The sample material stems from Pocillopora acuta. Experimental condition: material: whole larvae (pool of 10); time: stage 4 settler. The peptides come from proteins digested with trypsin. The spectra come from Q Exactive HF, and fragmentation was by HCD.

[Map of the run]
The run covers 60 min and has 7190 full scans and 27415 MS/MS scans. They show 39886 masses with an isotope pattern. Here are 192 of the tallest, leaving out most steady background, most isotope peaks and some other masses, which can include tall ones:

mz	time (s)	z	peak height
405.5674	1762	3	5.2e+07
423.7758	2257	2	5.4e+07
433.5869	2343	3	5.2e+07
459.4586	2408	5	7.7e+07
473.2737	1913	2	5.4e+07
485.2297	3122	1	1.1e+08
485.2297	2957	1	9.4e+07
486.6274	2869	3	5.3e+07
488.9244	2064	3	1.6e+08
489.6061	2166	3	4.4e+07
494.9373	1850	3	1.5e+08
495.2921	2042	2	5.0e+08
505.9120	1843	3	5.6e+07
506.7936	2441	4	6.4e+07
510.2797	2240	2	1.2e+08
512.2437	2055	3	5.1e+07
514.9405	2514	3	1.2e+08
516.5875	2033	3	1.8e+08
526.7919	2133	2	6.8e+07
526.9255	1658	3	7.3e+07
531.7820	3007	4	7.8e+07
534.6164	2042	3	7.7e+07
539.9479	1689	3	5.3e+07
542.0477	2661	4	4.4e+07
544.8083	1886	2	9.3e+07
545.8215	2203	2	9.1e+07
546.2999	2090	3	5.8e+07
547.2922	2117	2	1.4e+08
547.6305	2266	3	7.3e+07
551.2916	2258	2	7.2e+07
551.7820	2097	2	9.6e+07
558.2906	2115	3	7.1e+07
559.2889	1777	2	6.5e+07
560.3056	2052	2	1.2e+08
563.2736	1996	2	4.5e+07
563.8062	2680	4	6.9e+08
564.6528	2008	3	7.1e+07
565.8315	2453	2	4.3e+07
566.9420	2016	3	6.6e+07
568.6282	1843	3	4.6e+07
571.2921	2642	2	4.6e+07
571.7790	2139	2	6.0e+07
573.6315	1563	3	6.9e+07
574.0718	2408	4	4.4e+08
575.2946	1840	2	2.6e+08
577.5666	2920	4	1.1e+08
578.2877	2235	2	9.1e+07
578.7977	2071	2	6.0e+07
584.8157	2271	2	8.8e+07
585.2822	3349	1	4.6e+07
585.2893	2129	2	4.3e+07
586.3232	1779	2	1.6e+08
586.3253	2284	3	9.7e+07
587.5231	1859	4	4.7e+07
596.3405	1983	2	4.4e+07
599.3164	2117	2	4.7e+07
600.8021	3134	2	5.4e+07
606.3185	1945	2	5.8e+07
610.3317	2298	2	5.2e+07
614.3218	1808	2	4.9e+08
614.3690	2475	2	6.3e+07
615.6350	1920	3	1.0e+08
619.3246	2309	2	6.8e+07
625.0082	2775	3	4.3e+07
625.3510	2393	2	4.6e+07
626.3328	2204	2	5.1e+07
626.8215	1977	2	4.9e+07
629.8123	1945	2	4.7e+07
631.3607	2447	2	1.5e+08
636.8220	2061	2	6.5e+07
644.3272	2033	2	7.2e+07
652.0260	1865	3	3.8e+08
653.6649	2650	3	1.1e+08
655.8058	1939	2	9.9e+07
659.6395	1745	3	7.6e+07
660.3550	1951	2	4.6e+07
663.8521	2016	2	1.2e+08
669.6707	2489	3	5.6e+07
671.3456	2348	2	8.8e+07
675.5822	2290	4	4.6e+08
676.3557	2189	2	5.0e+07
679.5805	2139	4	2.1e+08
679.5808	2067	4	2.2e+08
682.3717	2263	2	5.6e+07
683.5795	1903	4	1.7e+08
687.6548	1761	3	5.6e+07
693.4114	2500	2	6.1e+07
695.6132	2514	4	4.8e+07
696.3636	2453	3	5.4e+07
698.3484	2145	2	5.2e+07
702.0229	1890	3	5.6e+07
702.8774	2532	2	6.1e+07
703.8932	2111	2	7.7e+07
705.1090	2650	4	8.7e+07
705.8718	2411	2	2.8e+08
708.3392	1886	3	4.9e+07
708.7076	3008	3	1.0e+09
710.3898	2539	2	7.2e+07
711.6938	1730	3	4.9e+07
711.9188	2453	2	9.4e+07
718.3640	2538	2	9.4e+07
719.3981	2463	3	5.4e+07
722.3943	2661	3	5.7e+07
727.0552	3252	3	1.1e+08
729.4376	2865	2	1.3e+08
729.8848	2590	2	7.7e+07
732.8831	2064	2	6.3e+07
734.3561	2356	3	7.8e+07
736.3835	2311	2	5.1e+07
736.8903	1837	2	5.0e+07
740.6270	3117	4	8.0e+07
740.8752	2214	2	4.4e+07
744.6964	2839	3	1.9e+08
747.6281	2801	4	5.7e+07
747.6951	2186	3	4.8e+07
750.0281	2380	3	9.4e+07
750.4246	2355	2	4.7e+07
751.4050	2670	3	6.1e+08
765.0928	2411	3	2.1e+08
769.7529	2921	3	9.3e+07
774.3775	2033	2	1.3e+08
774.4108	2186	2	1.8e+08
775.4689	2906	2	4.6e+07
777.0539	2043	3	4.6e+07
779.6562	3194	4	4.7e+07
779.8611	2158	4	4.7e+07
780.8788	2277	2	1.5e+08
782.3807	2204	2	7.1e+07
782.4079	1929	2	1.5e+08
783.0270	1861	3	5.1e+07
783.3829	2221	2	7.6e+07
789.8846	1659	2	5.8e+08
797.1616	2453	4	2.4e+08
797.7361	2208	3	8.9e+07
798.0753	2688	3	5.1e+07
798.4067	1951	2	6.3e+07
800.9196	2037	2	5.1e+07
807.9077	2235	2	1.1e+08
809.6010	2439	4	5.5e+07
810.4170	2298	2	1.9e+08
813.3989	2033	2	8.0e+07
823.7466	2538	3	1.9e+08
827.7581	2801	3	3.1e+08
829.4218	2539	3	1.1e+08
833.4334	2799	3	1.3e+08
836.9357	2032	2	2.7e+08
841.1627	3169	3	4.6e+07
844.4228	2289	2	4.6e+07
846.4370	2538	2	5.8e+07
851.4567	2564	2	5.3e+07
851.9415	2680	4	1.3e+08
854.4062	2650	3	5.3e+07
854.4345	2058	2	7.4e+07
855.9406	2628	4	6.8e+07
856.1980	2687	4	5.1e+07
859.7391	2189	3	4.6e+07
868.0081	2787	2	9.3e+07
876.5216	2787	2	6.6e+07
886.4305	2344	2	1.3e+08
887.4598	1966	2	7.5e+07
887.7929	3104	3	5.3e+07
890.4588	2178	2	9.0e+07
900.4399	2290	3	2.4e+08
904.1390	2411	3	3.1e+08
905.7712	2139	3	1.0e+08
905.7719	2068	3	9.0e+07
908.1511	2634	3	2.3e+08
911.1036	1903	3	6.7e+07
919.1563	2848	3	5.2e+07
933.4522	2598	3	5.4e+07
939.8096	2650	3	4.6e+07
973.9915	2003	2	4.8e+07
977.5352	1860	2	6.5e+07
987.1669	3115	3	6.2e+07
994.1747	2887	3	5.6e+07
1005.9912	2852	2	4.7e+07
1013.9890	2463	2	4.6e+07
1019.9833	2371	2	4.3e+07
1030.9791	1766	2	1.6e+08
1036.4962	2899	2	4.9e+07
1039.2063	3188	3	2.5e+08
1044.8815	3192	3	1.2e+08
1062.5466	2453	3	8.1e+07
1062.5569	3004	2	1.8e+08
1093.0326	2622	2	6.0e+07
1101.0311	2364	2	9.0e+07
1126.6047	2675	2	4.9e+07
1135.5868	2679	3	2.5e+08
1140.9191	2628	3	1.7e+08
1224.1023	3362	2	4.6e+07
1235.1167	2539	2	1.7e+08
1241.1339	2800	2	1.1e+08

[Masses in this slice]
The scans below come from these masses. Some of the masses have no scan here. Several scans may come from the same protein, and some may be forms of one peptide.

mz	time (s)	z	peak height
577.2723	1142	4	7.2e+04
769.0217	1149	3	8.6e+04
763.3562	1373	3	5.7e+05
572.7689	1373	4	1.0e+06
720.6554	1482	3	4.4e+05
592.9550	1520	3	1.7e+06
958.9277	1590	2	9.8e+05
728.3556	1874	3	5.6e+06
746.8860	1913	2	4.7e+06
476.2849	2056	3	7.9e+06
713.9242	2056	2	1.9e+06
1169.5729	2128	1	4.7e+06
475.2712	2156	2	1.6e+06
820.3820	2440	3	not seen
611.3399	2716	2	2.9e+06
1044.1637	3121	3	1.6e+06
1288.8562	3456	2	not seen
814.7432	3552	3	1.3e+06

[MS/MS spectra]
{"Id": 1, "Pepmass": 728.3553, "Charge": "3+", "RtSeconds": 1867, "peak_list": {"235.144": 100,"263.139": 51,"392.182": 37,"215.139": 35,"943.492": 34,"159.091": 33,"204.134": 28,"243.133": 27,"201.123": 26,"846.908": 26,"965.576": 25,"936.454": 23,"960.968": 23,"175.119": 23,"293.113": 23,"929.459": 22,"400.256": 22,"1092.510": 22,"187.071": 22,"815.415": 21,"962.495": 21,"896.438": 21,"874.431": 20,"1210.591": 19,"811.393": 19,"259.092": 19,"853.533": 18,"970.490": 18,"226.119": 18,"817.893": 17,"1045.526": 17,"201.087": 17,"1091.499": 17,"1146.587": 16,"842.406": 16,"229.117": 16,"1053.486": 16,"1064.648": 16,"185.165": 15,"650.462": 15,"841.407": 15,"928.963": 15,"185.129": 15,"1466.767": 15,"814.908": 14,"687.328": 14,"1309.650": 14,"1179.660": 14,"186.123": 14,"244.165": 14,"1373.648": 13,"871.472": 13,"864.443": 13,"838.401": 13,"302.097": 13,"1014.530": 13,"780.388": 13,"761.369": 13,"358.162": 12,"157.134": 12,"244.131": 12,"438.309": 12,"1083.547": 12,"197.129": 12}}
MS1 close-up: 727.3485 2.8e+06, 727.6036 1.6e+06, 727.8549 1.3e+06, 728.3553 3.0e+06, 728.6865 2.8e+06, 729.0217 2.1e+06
Proposed peptide: VYEVATFYTM(+15.99)YNREPVGK [firm, 99%]
From: Cytosol aminopeptidase domain-containing protein (pdam_00002430, A0A3M6USL0, Pocillopora damicornis)
Ions assigned: y2 204.134, y4 400.256, y8 962.495, y10 1210.591, y11 1373.648, y11++ 687.328, y13++ 811.393, y14++ 846.908, y15++ 896.438, y16++ 960.968, b2 263.139, b3 392.182, y2-H2O 186.123, y9-NH3 1092.510, y10-CH4SO 1146.587, y11-CH4SO 1309.650, y14-CH4SO++ 814.908, y14-NH3++ 838.401, y15-CH4SO++ 864.443, y16-CH4SO++ 928.963, a2 235.144, y14-CH4SO++ isotope 815.415, y16-CH4SO++ isotope 929.459

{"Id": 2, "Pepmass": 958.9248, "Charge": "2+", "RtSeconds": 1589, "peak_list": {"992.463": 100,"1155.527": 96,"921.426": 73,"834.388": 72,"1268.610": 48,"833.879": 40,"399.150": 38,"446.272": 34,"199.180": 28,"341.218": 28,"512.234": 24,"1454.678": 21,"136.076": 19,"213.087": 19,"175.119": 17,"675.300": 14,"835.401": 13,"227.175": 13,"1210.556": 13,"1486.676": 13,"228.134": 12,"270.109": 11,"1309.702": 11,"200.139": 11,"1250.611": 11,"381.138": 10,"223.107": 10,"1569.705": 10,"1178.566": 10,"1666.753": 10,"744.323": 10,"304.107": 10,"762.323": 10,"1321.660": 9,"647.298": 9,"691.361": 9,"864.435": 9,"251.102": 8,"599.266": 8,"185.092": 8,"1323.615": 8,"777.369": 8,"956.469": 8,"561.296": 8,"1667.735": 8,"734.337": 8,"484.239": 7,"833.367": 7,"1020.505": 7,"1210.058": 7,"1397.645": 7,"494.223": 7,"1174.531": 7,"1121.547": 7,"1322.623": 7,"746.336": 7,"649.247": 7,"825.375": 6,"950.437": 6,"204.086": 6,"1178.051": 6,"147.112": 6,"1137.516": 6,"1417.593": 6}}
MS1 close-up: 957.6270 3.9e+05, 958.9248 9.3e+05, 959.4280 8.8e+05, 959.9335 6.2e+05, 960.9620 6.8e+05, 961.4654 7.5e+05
Proposed peptide: YSPDGELYASGSEDGTLR [firm, 99%]
From: Serine-threonine kinase receptor-associated protein (pdam_00006432, A0A3M6UY60, Pocillopora damicornis)
Ions assigned: y1 175.119, y4 446.272, y5 561.296, y7 777.369, y8 834.388, y9 921.426, y10 992.463, y11 1155.527, y12 1268.610, y13 1397.645, y14 1454.678, y15 1569.705, y16 1666.753, y16++ 833.879, b2 251.102, b6 649.247, b7 762.323, y11-H2O 1137.516, y12-H2O 1250.611, y16-NH3++ 825.375, b7-H2O 744.323, a2 223.107, a7 734.337, internal SP 185.092, internal PD 213.087, internal PDG 270.109, internal PDGE 399.150, internal PDGEL 512.234, internal PDGELY 675.300, imm. Y 136.076

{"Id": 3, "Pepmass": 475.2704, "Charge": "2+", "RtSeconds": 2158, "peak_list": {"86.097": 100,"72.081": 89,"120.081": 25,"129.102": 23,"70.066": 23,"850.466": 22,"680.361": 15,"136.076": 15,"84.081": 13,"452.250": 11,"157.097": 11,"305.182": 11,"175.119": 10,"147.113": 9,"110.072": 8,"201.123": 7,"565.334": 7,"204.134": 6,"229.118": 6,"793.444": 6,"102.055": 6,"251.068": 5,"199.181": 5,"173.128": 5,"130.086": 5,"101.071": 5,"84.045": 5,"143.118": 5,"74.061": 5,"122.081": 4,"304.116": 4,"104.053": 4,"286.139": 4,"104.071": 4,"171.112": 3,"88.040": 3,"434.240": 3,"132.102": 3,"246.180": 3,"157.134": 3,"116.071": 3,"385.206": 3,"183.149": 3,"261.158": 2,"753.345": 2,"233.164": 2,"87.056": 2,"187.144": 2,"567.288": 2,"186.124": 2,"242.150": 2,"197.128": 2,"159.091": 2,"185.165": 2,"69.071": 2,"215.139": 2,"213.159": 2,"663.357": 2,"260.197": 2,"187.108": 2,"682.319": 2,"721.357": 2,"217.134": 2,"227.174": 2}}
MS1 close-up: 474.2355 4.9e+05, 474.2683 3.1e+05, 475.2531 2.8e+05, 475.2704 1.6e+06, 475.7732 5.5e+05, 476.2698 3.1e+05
Proposed peptide: VGLDIFTGK [firm, 99%]
From: Eukaryotic translation initiation factor 5A (pdam_00014600, A0A3M6UHA6, Pocillopora damicornis)
Ions assigned: y1 147.113, y2 204.134, y3 305.182, y4 452.250, y5 565.334, y6 680.361, y7 793.444, y8 850.466, b2 157.097, b4 385.206, y1-NH3 130.086, y2-H2O 186.124, y2-NH3 187.108, y4-H2O 434.240, a2 129.102, internal GL-CO 143.118, internal GL 171.112, internal LD-CO 201.123, internal LD 229.118, internal IF-CO 233.164, internal IF 261.158, internal GLD 286.139, imm. V 72.081, imm. T 74.061, imm. K-NH3 84.081, imm. L/I 86.097, imm. D 88.040, imm. F 120.081

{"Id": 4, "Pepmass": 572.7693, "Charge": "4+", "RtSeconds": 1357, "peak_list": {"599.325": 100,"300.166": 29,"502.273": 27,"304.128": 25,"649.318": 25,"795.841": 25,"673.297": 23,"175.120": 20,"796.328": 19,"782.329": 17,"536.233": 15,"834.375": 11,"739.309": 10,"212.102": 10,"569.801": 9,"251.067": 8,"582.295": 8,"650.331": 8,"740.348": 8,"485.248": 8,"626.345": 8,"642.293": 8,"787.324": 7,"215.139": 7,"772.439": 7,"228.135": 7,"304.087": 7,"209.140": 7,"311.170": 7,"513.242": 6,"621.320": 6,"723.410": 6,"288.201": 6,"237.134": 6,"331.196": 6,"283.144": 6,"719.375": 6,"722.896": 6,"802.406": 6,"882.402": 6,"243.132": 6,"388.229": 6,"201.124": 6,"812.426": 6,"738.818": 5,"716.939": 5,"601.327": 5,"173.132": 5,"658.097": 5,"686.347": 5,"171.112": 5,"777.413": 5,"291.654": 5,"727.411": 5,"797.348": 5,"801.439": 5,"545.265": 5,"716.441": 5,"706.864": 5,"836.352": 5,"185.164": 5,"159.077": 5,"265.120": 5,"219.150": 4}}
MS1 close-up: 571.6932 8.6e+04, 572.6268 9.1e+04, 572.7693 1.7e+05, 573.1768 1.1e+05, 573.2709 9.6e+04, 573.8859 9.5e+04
Proposed peptide: KYEDIC(+57.02)PSTHNMNVPNVNR [firm, 99%]
From: Eukaryotic translation initiation factor 5A (pdam_00014600, A0A3M6UHA6, Pocillopora damicornis)
Ions assigned: y1 175.120, y3 388.229, y4 502.273, y5 599.325, y5++ 300.166, y7 812.426, y13++ 740.348, b4 536.233, b5 649.318, b11++ 673.297, b12++ 738.818, b13++ 795.841, y4-NH3 485.248, y5-NH3 582.295, y5-NH3++ 291.654, b13-NH3++ 787.324, b14-H2O++ 836.352, a5 621.320, internal PN 212.102, internal NVP 311.170

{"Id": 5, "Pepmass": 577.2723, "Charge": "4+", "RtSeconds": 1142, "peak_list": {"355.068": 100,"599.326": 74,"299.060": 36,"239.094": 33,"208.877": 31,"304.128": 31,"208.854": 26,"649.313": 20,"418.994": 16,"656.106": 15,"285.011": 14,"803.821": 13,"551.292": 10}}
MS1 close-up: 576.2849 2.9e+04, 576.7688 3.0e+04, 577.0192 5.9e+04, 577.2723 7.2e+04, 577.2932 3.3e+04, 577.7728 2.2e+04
Proposed peptide: KYEDIC(+57.02)PSTHNM(+15.99)NVPNVNR selected as M+2 [tentative, 55%]
From: Eukaryotic translation initiation factor 5A (pdam_00014600, A0A3M6UHA6, Pocillopora damicornis), if the peptide is right
Ions assigned: y5 599.326, b5 649.313, b13++ 803.821

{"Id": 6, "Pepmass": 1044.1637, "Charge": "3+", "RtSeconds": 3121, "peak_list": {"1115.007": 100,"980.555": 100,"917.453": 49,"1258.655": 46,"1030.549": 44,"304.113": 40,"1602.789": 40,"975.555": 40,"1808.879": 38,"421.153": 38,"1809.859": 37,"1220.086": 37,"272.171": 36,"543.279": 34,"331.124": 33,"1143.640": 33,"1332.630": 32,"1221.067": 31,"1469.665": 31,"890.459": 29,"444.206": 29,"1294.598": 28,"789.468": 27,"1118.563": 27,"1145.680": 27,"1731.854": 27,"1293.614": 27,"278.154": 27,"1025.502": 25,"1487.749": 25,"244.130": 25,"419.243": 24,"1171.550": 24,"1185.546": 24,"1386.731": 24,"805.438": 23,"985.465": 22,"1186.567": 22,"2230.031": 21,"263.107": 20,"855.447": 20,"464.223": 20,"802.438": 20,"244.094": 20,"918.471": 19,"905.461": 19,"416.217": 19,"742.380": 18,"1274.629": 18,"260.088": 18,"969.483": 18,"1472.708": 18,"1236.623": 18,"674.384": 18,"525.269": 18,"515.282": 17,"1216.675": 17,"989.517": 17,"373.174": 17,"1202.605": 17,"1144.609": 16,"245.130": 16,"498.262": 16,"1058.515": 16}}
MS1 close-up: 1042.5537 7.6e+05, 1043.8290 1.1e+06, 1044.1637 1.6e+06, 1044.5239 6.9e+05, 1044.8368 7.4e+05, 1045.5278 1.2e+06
Proposed peptide: ASGDLVFPIPYC(+57.02)PELHFSEFSSALADMK selected as M+2 [good, 90%]
From: Cytosol aminopeptidase domain-containing protein (pdam_00002430, A0A3M6USL0, Pocillopora damicornis)
Ions assigned: y2 278.154, y4 464.223, y9 969.483, y11 1185.546, y12 1332.630, y13 1469.665, y16 1808.879, y19++ 1115.007, y20++ 1171.550, y21++ 1220.086, y22++ 1293.614, b4 331.124, b5 444.206, b6 543.279, b6-H2O 525.269, a5 416.217, a6 515.282, internal SGD 260.088, internal SGDL 373.174, internal PYC(+57.02) 421.153

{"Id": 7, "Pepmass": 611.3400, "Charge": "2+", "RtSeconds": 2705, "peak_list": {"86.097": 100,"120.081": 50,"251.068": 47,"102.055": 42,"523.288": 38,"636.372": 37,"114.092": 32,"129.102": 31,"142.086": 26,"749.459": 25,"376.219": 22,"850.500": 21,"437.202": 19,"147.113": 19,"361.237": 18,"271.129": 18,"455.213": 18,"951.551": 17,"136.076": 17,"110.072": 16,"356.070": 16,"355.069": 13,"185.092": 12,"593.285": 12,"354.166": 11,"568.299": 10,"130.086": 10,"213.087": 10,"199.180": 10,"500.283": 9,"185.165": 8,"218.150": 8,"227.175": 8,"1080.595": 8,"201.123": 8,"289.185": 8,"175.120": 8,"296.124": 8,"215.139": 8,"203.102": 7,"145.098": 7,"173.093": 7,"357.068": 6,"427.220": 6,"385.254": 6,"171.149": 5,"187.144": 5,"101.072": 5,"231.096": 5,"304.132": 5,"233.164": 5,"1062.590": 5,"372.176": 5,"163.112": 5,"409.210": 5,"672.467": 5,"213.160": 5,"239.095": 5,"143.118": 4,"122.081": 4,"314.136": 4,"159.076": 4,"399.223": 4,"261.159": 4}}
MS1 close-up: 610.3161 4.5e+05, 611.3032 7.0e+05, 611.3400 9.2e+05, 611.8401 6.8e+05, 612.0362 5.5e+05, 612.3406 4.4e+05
Proposed peptide: (+42.01)-VETTLIFSAAK [firm, 99%]
From: Cytosol aminopeptidase domain-containing protein (pdam_00002430, A0A3M6USL0, Pocillopora damicornis)
Ions assigned: y1 147.113, y2 218.150, y3 289.185, y4 376.219, y5 523.288, y6 636.372, y7 749.459, y8 850.500, y9 951.551, y10 1080.595, b1 142.086, b2 271.129, b3 372.176, y1-H2O 129.102, y1-NH3 130.086, y2-NH3 201.123, y10-H2O 1062.590, b3-H2O 354.166, b4-H2O 455.213, b5-H2O 568.299, a1 114.092, internal SA 159.076, internal TT-H2O 185.092, internal TL-CO 187.144, internal LI-CO 199.180, internal TT 203.102, internal ET-H2O 213.087, internal TL 215.139, internal LI 227.175, internal ET 231.096, internal IF-CO 233.164, internal IF 261.159, imm. L/I 86.097, imm. E 102.055, imm. F 120.081

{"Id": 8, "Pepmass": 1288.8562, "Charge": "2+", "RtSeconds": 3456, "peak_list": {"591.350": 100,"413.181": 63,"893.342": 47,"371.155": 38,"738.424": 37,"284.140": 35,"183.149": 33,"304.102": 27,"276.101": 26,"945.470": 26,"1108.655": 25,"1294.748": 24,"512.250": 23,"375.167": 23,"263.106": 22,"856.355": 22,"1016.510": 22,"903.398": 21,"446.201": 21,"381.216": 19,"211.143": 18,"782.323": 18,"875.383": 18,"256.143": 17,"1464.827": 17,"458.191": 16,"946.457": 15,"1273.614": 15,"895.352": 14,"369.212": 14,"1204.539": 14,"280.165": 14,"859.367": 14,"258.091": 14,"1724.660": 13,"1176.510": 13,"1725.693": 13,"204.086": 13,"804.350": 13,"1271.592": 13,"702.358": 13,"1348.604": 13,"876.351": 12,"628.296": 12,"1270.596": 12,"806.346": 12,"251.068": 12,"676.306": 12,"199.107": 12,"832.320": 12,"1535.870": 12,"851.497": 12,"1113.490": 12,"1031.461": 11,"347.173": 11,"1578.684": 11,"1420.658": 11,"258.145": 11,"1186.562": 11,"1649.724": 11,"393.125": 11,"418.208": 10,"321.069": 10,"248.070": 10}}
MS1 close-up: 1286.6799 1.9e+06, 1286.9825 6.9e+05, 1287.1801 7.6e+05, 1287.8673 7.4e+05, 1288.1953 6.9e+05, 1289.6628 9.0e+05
Proposed peptide: unknown

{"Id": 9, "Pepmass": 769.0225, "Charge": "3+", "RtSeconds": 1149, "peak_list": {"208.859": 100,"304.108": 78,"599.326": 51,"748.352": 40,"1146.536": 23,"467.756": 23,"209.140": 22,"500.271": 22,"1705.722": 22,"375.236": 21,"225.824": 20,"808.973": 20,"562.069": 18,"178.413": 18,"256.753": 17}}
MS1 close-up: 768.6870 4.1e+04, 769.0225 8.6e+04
Proposed peptide: KYEDIC(+57.02)PSTHNM(+15.99)NVPNVNR selected as M+1 [tentative, 55%]
From: Eukaryotic translation initiation factor 5A (pdam_00014600, A0A3M6UHA6, Pocillopora damicornis), if the peptide is right
Ions assigned: y5 599.326, y13++ 748.352, b14 1705.722

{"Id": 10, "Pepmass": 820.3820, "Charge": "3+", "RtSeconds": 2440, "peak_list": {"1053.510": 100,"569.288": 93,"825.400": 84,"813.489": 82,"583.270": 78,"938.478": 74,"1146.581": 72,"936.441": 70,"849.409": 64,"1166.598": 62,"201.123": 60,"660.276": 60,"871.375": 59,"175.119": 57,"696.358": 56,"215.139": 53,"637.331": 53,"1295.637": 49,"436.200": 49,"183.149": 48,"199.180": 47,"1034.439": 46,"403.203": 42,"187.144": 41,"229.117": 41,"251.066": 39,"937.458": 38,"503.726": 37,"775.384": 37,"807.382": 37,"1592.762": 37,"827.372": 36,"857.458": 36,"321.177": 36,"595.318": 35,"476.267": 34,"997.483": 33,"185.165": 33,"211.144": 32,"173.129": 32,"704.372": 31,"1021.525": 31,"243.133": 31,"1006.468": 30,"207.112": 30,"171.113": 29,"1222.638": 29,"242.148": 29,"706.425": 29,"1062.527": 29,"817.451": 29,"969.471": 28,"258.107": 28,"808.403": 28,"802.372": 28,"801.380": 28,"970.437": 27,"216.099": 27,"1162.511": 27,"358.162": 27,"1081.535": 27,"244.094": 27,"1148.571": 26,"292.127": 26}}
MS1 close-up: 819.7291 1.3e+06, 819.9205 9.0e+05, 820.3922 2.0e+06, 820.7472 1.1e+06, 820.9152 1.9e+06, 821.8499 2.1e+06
Proposed peptide: not identified
Seems to contain ions of: FM(+15.99)IHDPNYQELDIEIFDSSK (3+, m/z 819.71): y3 321.177, y5 583.270, b5 660.276, y6 696.358, y7 825.400, b7 871.375, y8 938.478, b8 1034.439, y9 1053.510, y10 1166.598, y11 1295.637

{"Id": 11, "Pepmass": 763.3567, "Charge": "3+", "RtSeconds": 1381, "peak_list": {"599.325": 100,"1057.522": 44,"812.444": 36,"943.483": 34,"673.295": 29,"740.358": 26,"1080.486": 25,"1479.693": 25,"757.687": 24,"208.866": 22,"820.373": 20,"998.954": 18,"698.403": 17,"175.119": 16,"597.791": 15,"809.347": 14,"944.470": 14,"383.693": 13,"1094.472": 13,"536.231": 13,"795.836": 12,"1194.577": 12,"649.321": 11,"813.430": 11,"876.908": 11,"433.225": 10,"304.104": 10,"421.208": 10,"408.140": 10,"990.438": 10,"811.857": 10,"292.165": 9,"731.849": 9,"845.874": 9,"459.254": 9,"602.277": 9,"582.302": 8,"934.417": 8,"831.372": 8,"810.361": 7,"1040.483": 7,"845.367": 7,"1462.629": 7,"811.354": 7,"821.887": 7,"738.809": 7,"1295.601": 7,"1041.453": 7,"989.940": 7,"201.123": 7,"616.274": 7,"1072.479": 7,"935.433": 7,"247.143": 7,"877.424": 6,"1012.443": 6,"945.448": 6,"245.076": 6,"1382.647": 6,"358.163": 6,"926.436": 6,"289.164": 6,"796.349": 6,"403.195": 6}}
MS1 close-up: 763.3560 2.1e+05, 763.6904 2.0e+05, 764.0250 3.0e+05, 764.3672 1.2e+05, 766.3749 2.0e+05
The same neutral mass as scan 4, at another charge and at about the same time. The peaks in common include scan 4's b5, b11++, b12++, b13++, y1, y5, y7 and y13++.
Proposed peptide: KYEDIC(+57.02)PSTHNMNVPNVNR [firm, 99%]
From: Eukaryotic translation initiation factor 5A (pdam_00014600, A0A3M6UHA6, Pocillopora damicornis)
Ions assigned: y1 175.119, y2 289.164, y5 599.325, y6 698.403, y7 812.444, y8 943.483, y9 1057.522, y10 1194.577, y10++ 597.791, y12 1382.647, y13 1479.693, y13++ 740.358, y14++ 820.373, y15++ 876.908, y16++ 934.417, y17++ 998.954, y18++ 1080.486, b2 292.165, b3 421.208, b4 536.231, b5 649.321, b6 809.347, b9 1094.472, b10++ 616.274, b11++ 673.295, b12++ 738.809, b13++ 795.836, b14++ 845.367, y5-NH3 582.302, y8-NH3 926.436, y9-NH3 1040.483, y13-NH3++ 731.849, y14-H2O++ 811.354, y14-NH3++ 811.857, y17-H2O++ 989.940, y17-NH3++ 990.438, b3-H2O 403.195, p-NH3+++ 757.687, internal ED 245.076, internal EDI 358.163, internal YED 408.140, b14++ isotope 845.874

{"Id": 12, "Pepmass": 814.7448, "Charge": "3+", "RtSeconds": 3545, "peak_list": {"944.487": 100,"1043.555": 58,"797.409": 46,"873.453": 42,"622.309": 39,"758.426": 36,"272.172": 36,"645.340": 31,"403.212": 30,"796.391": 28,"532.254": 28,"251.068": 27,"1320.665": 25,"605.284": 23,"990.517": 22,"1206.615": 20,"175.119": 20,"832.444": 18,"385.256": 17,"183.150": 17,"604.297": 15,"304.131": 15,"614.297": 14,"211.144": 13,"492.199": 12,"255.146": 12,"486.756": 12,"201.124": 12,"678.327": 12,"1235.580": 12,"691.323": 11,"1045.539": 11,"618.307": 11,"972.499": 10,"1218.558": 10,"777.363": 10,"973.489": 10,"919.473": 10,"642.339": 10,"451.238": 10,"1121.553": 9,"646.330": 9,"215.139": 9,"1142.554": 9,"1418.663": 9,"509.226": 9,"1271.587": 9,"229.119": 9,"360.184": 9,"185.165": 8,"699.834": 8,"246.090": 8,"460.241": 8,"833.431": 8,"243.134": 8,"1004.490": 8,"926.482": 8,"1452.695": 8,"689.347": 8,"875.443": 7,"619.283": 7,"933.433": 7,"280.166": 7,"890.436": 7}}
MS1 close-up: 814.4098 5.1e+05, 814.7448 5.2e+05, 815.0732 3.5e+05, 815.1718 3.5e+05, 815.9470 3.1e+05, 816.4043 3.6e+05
Proposed peptide: QHGWLPISAMNYVADLLEMPR selected as M+1 [firm, 99%]
From: Cytosol aminopeptidase domain-containing protein (pdam_00002430, A0A3M6USL0, Pocillopora damicornis)
Ions assigned: y1 175.119, y2 272.172, y3 403.212, y4 532.254, y5 645.340, y6 758.426, y7 873.453, y8 944.487, y9 1043.555, y10 1206.615, y11 1320.665, b4 509.226, b5 622.309, b6++ 360.184, b7 832.444, b8 919.473, b8++ 460.241, b9 990.517, b10 1121.553, b11++ 618.307, b12++ 699.834, y2-NH3 255.146, y8-H2O 926.482, y14-H2O++ 796.391, b4-NH3 492.199, b5-H2O 604.297, b5-NH3 605.284, b8-H2O++ 451.238, b9-H2O 972.499, b9-NH3 973.489, b9-H2O++ 486.756, b11-NH3 1218.558, b12-NH3++ 691.323, b16-NH3++ 890.436, internal LP-CO 183.150, internal IS 201.124, internal LP 211.144, internal LE-CO 215.139, internal DL 229.119, internal LE 243.134, internal MN 246.090, internal PISAMN 614.297

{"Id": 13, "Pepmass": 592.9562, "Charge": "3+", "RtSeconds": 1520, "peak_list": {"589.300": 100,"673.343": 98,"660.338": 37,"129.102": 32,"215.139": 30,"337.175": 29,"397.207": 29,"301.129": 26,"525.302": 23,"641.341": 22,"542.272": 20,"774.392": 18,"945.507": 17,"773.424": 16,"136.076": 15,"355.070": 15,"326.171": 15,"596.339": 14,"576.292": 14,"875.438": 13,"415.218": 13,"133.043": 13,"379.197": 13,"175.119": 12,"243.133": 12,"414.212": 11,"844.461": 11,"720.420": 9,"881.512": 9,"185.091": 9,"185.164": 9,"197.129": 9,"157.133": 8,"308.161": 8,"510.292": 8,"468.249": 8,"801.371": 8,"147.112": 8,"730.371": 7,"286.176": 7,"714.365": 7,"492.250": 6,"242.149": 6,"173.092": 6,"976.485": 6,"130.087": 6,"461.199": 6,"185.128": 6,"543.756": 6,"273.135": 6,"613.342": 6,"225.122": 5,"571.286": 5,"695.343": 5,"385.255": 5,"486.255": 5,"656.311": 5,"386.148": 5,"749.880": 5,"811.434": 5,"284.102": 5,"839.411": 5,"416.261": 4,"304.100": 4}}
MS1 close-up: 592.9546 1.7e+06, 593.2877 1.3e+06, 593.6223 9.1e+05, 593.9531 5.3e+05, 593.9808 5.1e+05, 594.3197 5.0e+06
Proposed peptide: YHIQVC(+57.02)TTTPC(+57.02)QLR [firm, 99%]
From: Cytosol aminopeptidase domain-containing protein (pdam_00002430, A0A3M6USL0, Pocillopora damicornis)
Ions assigned: y1 175.119, y3 416.261, y4 576.292, y5 673.343, y5++ 337.175, y6 774.392, y7 875.438, y8 976.485, b2 301.129, b3 414.212, b4 542.272, b5 641.341, b6 801.371, y5-NH3 656.311, b9-H2O++ 543.756, a2 273.135, a5 613.342, internal PC(+57.02)Q 386.148, imm. C(cam) 133.043, imm. Y 136.076

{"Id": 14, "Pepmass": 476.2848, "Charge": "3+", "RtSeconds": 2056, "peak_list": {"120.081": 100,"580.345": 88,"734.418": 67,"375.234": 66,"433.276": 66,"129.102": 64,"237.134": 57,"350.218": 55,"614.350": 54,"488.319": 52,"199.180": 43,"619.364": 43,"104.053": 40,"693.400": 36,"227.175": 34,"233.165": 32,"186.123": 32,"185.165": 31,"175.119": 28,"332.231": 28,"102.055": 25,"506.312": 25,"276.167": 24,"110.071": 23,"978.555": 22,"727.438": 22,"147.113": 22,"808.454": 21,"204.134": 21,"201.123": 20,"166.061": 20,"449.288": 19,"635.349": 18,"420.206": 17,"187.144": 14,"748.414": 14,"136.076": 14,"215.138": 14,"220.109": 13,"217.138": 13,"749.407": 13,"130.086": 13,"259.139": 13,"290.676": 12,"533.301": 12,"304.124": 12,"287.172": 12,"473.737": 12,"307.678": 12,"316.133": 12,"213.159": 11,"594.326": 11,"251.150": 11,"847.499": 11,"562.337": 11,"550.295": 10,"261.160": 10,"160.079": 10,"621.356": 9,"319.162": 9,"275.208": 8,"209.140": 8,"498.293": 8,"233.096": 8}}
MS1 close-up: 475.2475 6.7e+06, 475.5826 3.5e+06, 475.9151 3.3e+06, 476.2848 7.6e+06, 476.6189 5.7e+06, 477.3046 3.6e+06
Proposed peptide: VHLVGLDIFTGKK [firm, 99%]
From: Eukaryotic translation initiation factor 5A (pdam_00014600, A0A3M6UHA6, Pocillopora damicornis)
Ions assigned: y1 147.113, y2 275.208, y3 332.231, y4 433.276, y5 580.345, y5++ 290.676, y7 808.454, y9 978.555, b2 237.134, b3 350.218, b4 449.288, b5 506.312, b7 734.418, b8 847.499, y1-H2O 129.102, y1-NH3 130.086, y5-H2O 562.337, a2 209.140, internal TGK 287.172, imm. H 110.071, imm. F 120.081

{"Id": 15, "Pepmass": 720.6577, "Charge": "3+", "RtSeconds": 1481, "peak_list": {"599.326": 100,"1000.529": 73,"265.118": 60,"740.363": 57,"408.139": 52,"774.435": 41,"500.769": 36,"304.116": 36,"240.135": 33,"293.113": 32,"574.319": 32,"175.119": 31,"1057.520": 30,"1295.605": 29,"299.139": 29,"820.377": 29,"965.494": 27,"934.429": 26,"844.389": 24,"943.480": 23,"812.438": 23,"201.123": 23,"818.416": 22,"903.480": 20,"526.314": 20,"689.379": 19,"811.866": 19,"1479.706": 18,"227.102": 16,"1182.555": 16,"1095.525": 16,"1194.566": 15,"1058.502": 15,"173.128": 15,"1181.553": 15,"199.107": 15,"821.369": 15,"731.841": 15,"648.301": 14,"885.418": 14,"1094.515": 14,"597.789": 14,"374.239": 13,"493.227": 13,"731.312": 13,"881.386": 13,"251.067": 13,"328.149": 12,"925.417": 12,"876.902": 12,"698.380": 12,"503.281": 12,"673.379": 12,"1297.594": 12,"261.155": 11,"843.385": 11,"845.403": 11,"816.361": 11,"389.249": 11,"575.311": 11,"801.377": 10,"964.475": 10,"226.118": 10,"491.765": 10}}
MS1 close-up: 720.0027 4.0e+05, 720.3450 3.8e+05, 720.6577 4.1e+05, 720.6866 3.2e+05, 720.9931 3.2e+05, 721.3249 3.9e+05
Relative to scan 4, the neutral mass is about 128.10 Da lighter. Shared peaks include that scan's y1, y5, y7 and y13++. Shifted by that mass: scan 4's b4 to 408.139 (b3 here).
Proposed peptide: YEDIC(+57.02)PSTHNMNVPNVNR [firm, 99%]
From: Eukaryotic translation initiation factor 5A (pdam_00014600, A0A3M6UHA6, Pocillopora damicornis)
Ions assigned: y1 175.119, y5 599.326, y7 812.438, y8 943.480, y9 1057.520, y10 1194.566, y10++ 597.789, y11 1295.605, y13 1479.706, y13++ 740.363, y14++ 820.377, y15++ 876.902, y16++ 934.429, b2 293.113, b3 408.139, y13-NH3++ 731.841, y14-NH3++ 811.866, y16-H2O++ 925.417, a2 265.118
Probably mixed in: EKMATSDVNSEFEYHTIR (3+, m/z 719.67): y3 389.249, b6 648.301, y6 818.416, y9 1181.553

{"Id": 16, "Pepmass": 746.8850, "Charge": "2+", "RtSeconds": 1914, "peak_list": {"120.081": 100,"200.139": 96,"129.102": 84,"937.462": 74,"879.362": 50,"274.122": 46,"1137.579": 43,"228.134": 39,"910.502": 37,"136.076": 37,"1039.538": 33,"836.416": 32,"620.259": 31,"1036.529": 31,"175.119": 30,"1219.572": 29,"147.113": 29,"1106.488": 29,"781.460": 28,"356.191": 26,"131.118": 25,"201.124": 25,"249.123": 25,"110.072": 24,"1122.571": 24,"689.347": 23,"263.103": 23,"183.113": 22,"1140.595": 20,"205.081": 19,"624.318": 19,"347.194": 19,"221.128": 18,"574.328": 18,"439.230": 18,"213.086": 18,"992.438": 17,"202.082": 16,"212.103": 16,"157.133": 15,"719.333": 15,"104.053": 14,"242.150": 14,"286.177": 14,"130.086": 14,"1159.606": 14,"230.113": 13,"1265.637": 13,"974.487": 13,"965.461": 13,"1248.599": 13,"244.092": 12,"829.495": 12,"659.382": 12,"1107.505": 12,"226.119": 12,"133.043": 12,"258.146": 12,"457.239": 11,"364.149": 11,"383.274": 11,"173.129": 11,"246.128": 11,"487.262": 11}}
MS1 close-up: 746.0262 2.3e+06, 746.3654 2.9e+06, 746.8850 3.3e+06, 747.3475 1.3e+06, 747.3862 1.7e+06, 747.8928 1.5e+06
Proposed peptide: NLQTVTFDNLAEK [firm, 99%]
From: Cytosol aminopeptidase domain-containing protein (pdam_00002430, A0A3M6USL0, Pocillopora damicornis)
Ions assigned: y1 147.113, y3 347.194, y6 689.347, y7 836.416, y8 937.462, y9 1036.529, y10 1137.579, y11 1265.637, b2 228.134, b3 356.191, b4 457.239, y1-H2O 129.102, y1-NH3 130.086, y2-H2O 258.146, y11-NH3 1248.599, y11-H2O++ 624.318, b4-H2O 439.230, a2 200.139, internal TFD 364.149, imm. F 120.081
Probably mixed in: LC(+57.02)LNIC(+57.02)VGESGDR (2+, m/z 746.85): y1 175.119, b2 274.122, y6 620.259, y7 719.333, y8 879.362, y10 1106.488, y11 1219.572

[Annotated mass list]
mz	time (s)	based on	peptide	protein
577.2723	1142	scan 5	KYEDIC(+57.02)PSTHNM(+15.99)NVPNVNR selected as M+2 (uncertain)	Eukaryotic translation initiation factor 5A (A0A3M6UHA6), if the peptide is right
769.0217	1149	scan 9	KYEDIC(+57.02)PSTHNM(+15.99)NVPNVNR selected as M+1 (uncertain)	Eukaryotic translation initiation factor 5A (A0A3M6UHA6), if the peptide is right
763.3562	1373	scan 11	KYEDIC(+57.02)PSTHNMNVPNVNR	Eukaryotic translation initiation factor 5A (A0A3M6UHA6)
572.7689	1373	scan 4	KYEDIC(+57.02)PSTHNMNVPNVNR	Eukaryotic translation initiation factor 5A (A0A3M6UHA6)
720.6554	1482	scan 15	YEDIC(+57.02)PSTHNMNVPNVNR	Eukaryotic translation initiation factor 5A (A0A3M6UHA6)
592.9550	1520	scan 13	YHIQVC(+57.02)TTTPC(+57.02)QLR	Cytosol aminopeptidase domain-containing protein (A0A3M6USL0)
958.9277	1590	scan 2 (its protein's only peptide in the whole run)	YSPDGELYASGSEDGTLR	Serine-threonine kinase receptor-associated protein (A0A3M6UY60) (rests on one peptide)
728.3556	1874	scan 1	VYEVATFYTM(+15.99)YNREPVGK	Cytosol aminopeptidase domain-containing protein (A0A3M6USL0)
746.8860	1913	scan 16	NLQTVTFDNLAEK	Cytosol aminopeptidase domain-containing protein (A0A3M6USL0)
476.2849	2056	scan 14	VHLVGLDIFTGKK	Eukaryotic translation initiation factor 5A (A0A3M6UHA6)
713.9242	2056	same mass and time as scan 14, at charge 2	VHLVGLDIFTGKK	Eukaryotic translation initiation factor 5A (A0A3M6UHA6)
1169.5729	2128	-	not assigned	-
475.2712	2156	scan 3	VGLDIFTGK	Eukaryotic translation initiation factor 5A (A0A3M6UHA6)
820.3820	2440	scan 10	not assigned	-
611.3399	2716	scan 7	(+42.01)-VETTLIFSAAK	Cytosol aminopeptidase domain-containing protein (A0A3M6USL0)
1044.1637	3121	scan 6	ASGDLVFPIPYC(+57.02)PELHFSEFSSALADMK selected as M+2	Cytosol aminopeptidase domain-containing protein (A0A3M6USL0)
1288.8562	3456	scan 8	not assigned	-
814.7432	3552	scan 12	QHGWLPISAMNYVADLLEMPR selected as M+1	Cytosol aminopeptidase domain-containing protein (A0A3M6USL0)

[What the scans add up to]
- Scans 1, 6, 7, 12, 13 and 16: 6 peptides of Cytosol aminopeptidase domain-containing protein (pdam_00002430, A0A3M6USL0, Pocillopora damicornis). These scans cover residues 2-12, 30-42, 344-371, 488-508 and 511-542 of its 648 residues.
- Scans 3, 4, 11, 14 and 15: 4 peptides of Eukaryotic translation initiation factor 5A (pdam_00014600, A0A3M6UHA6, Pocillopora damicornis). These scans cover residues 56-86 of its 157 residues. Scans 5 and 9 may belong here too.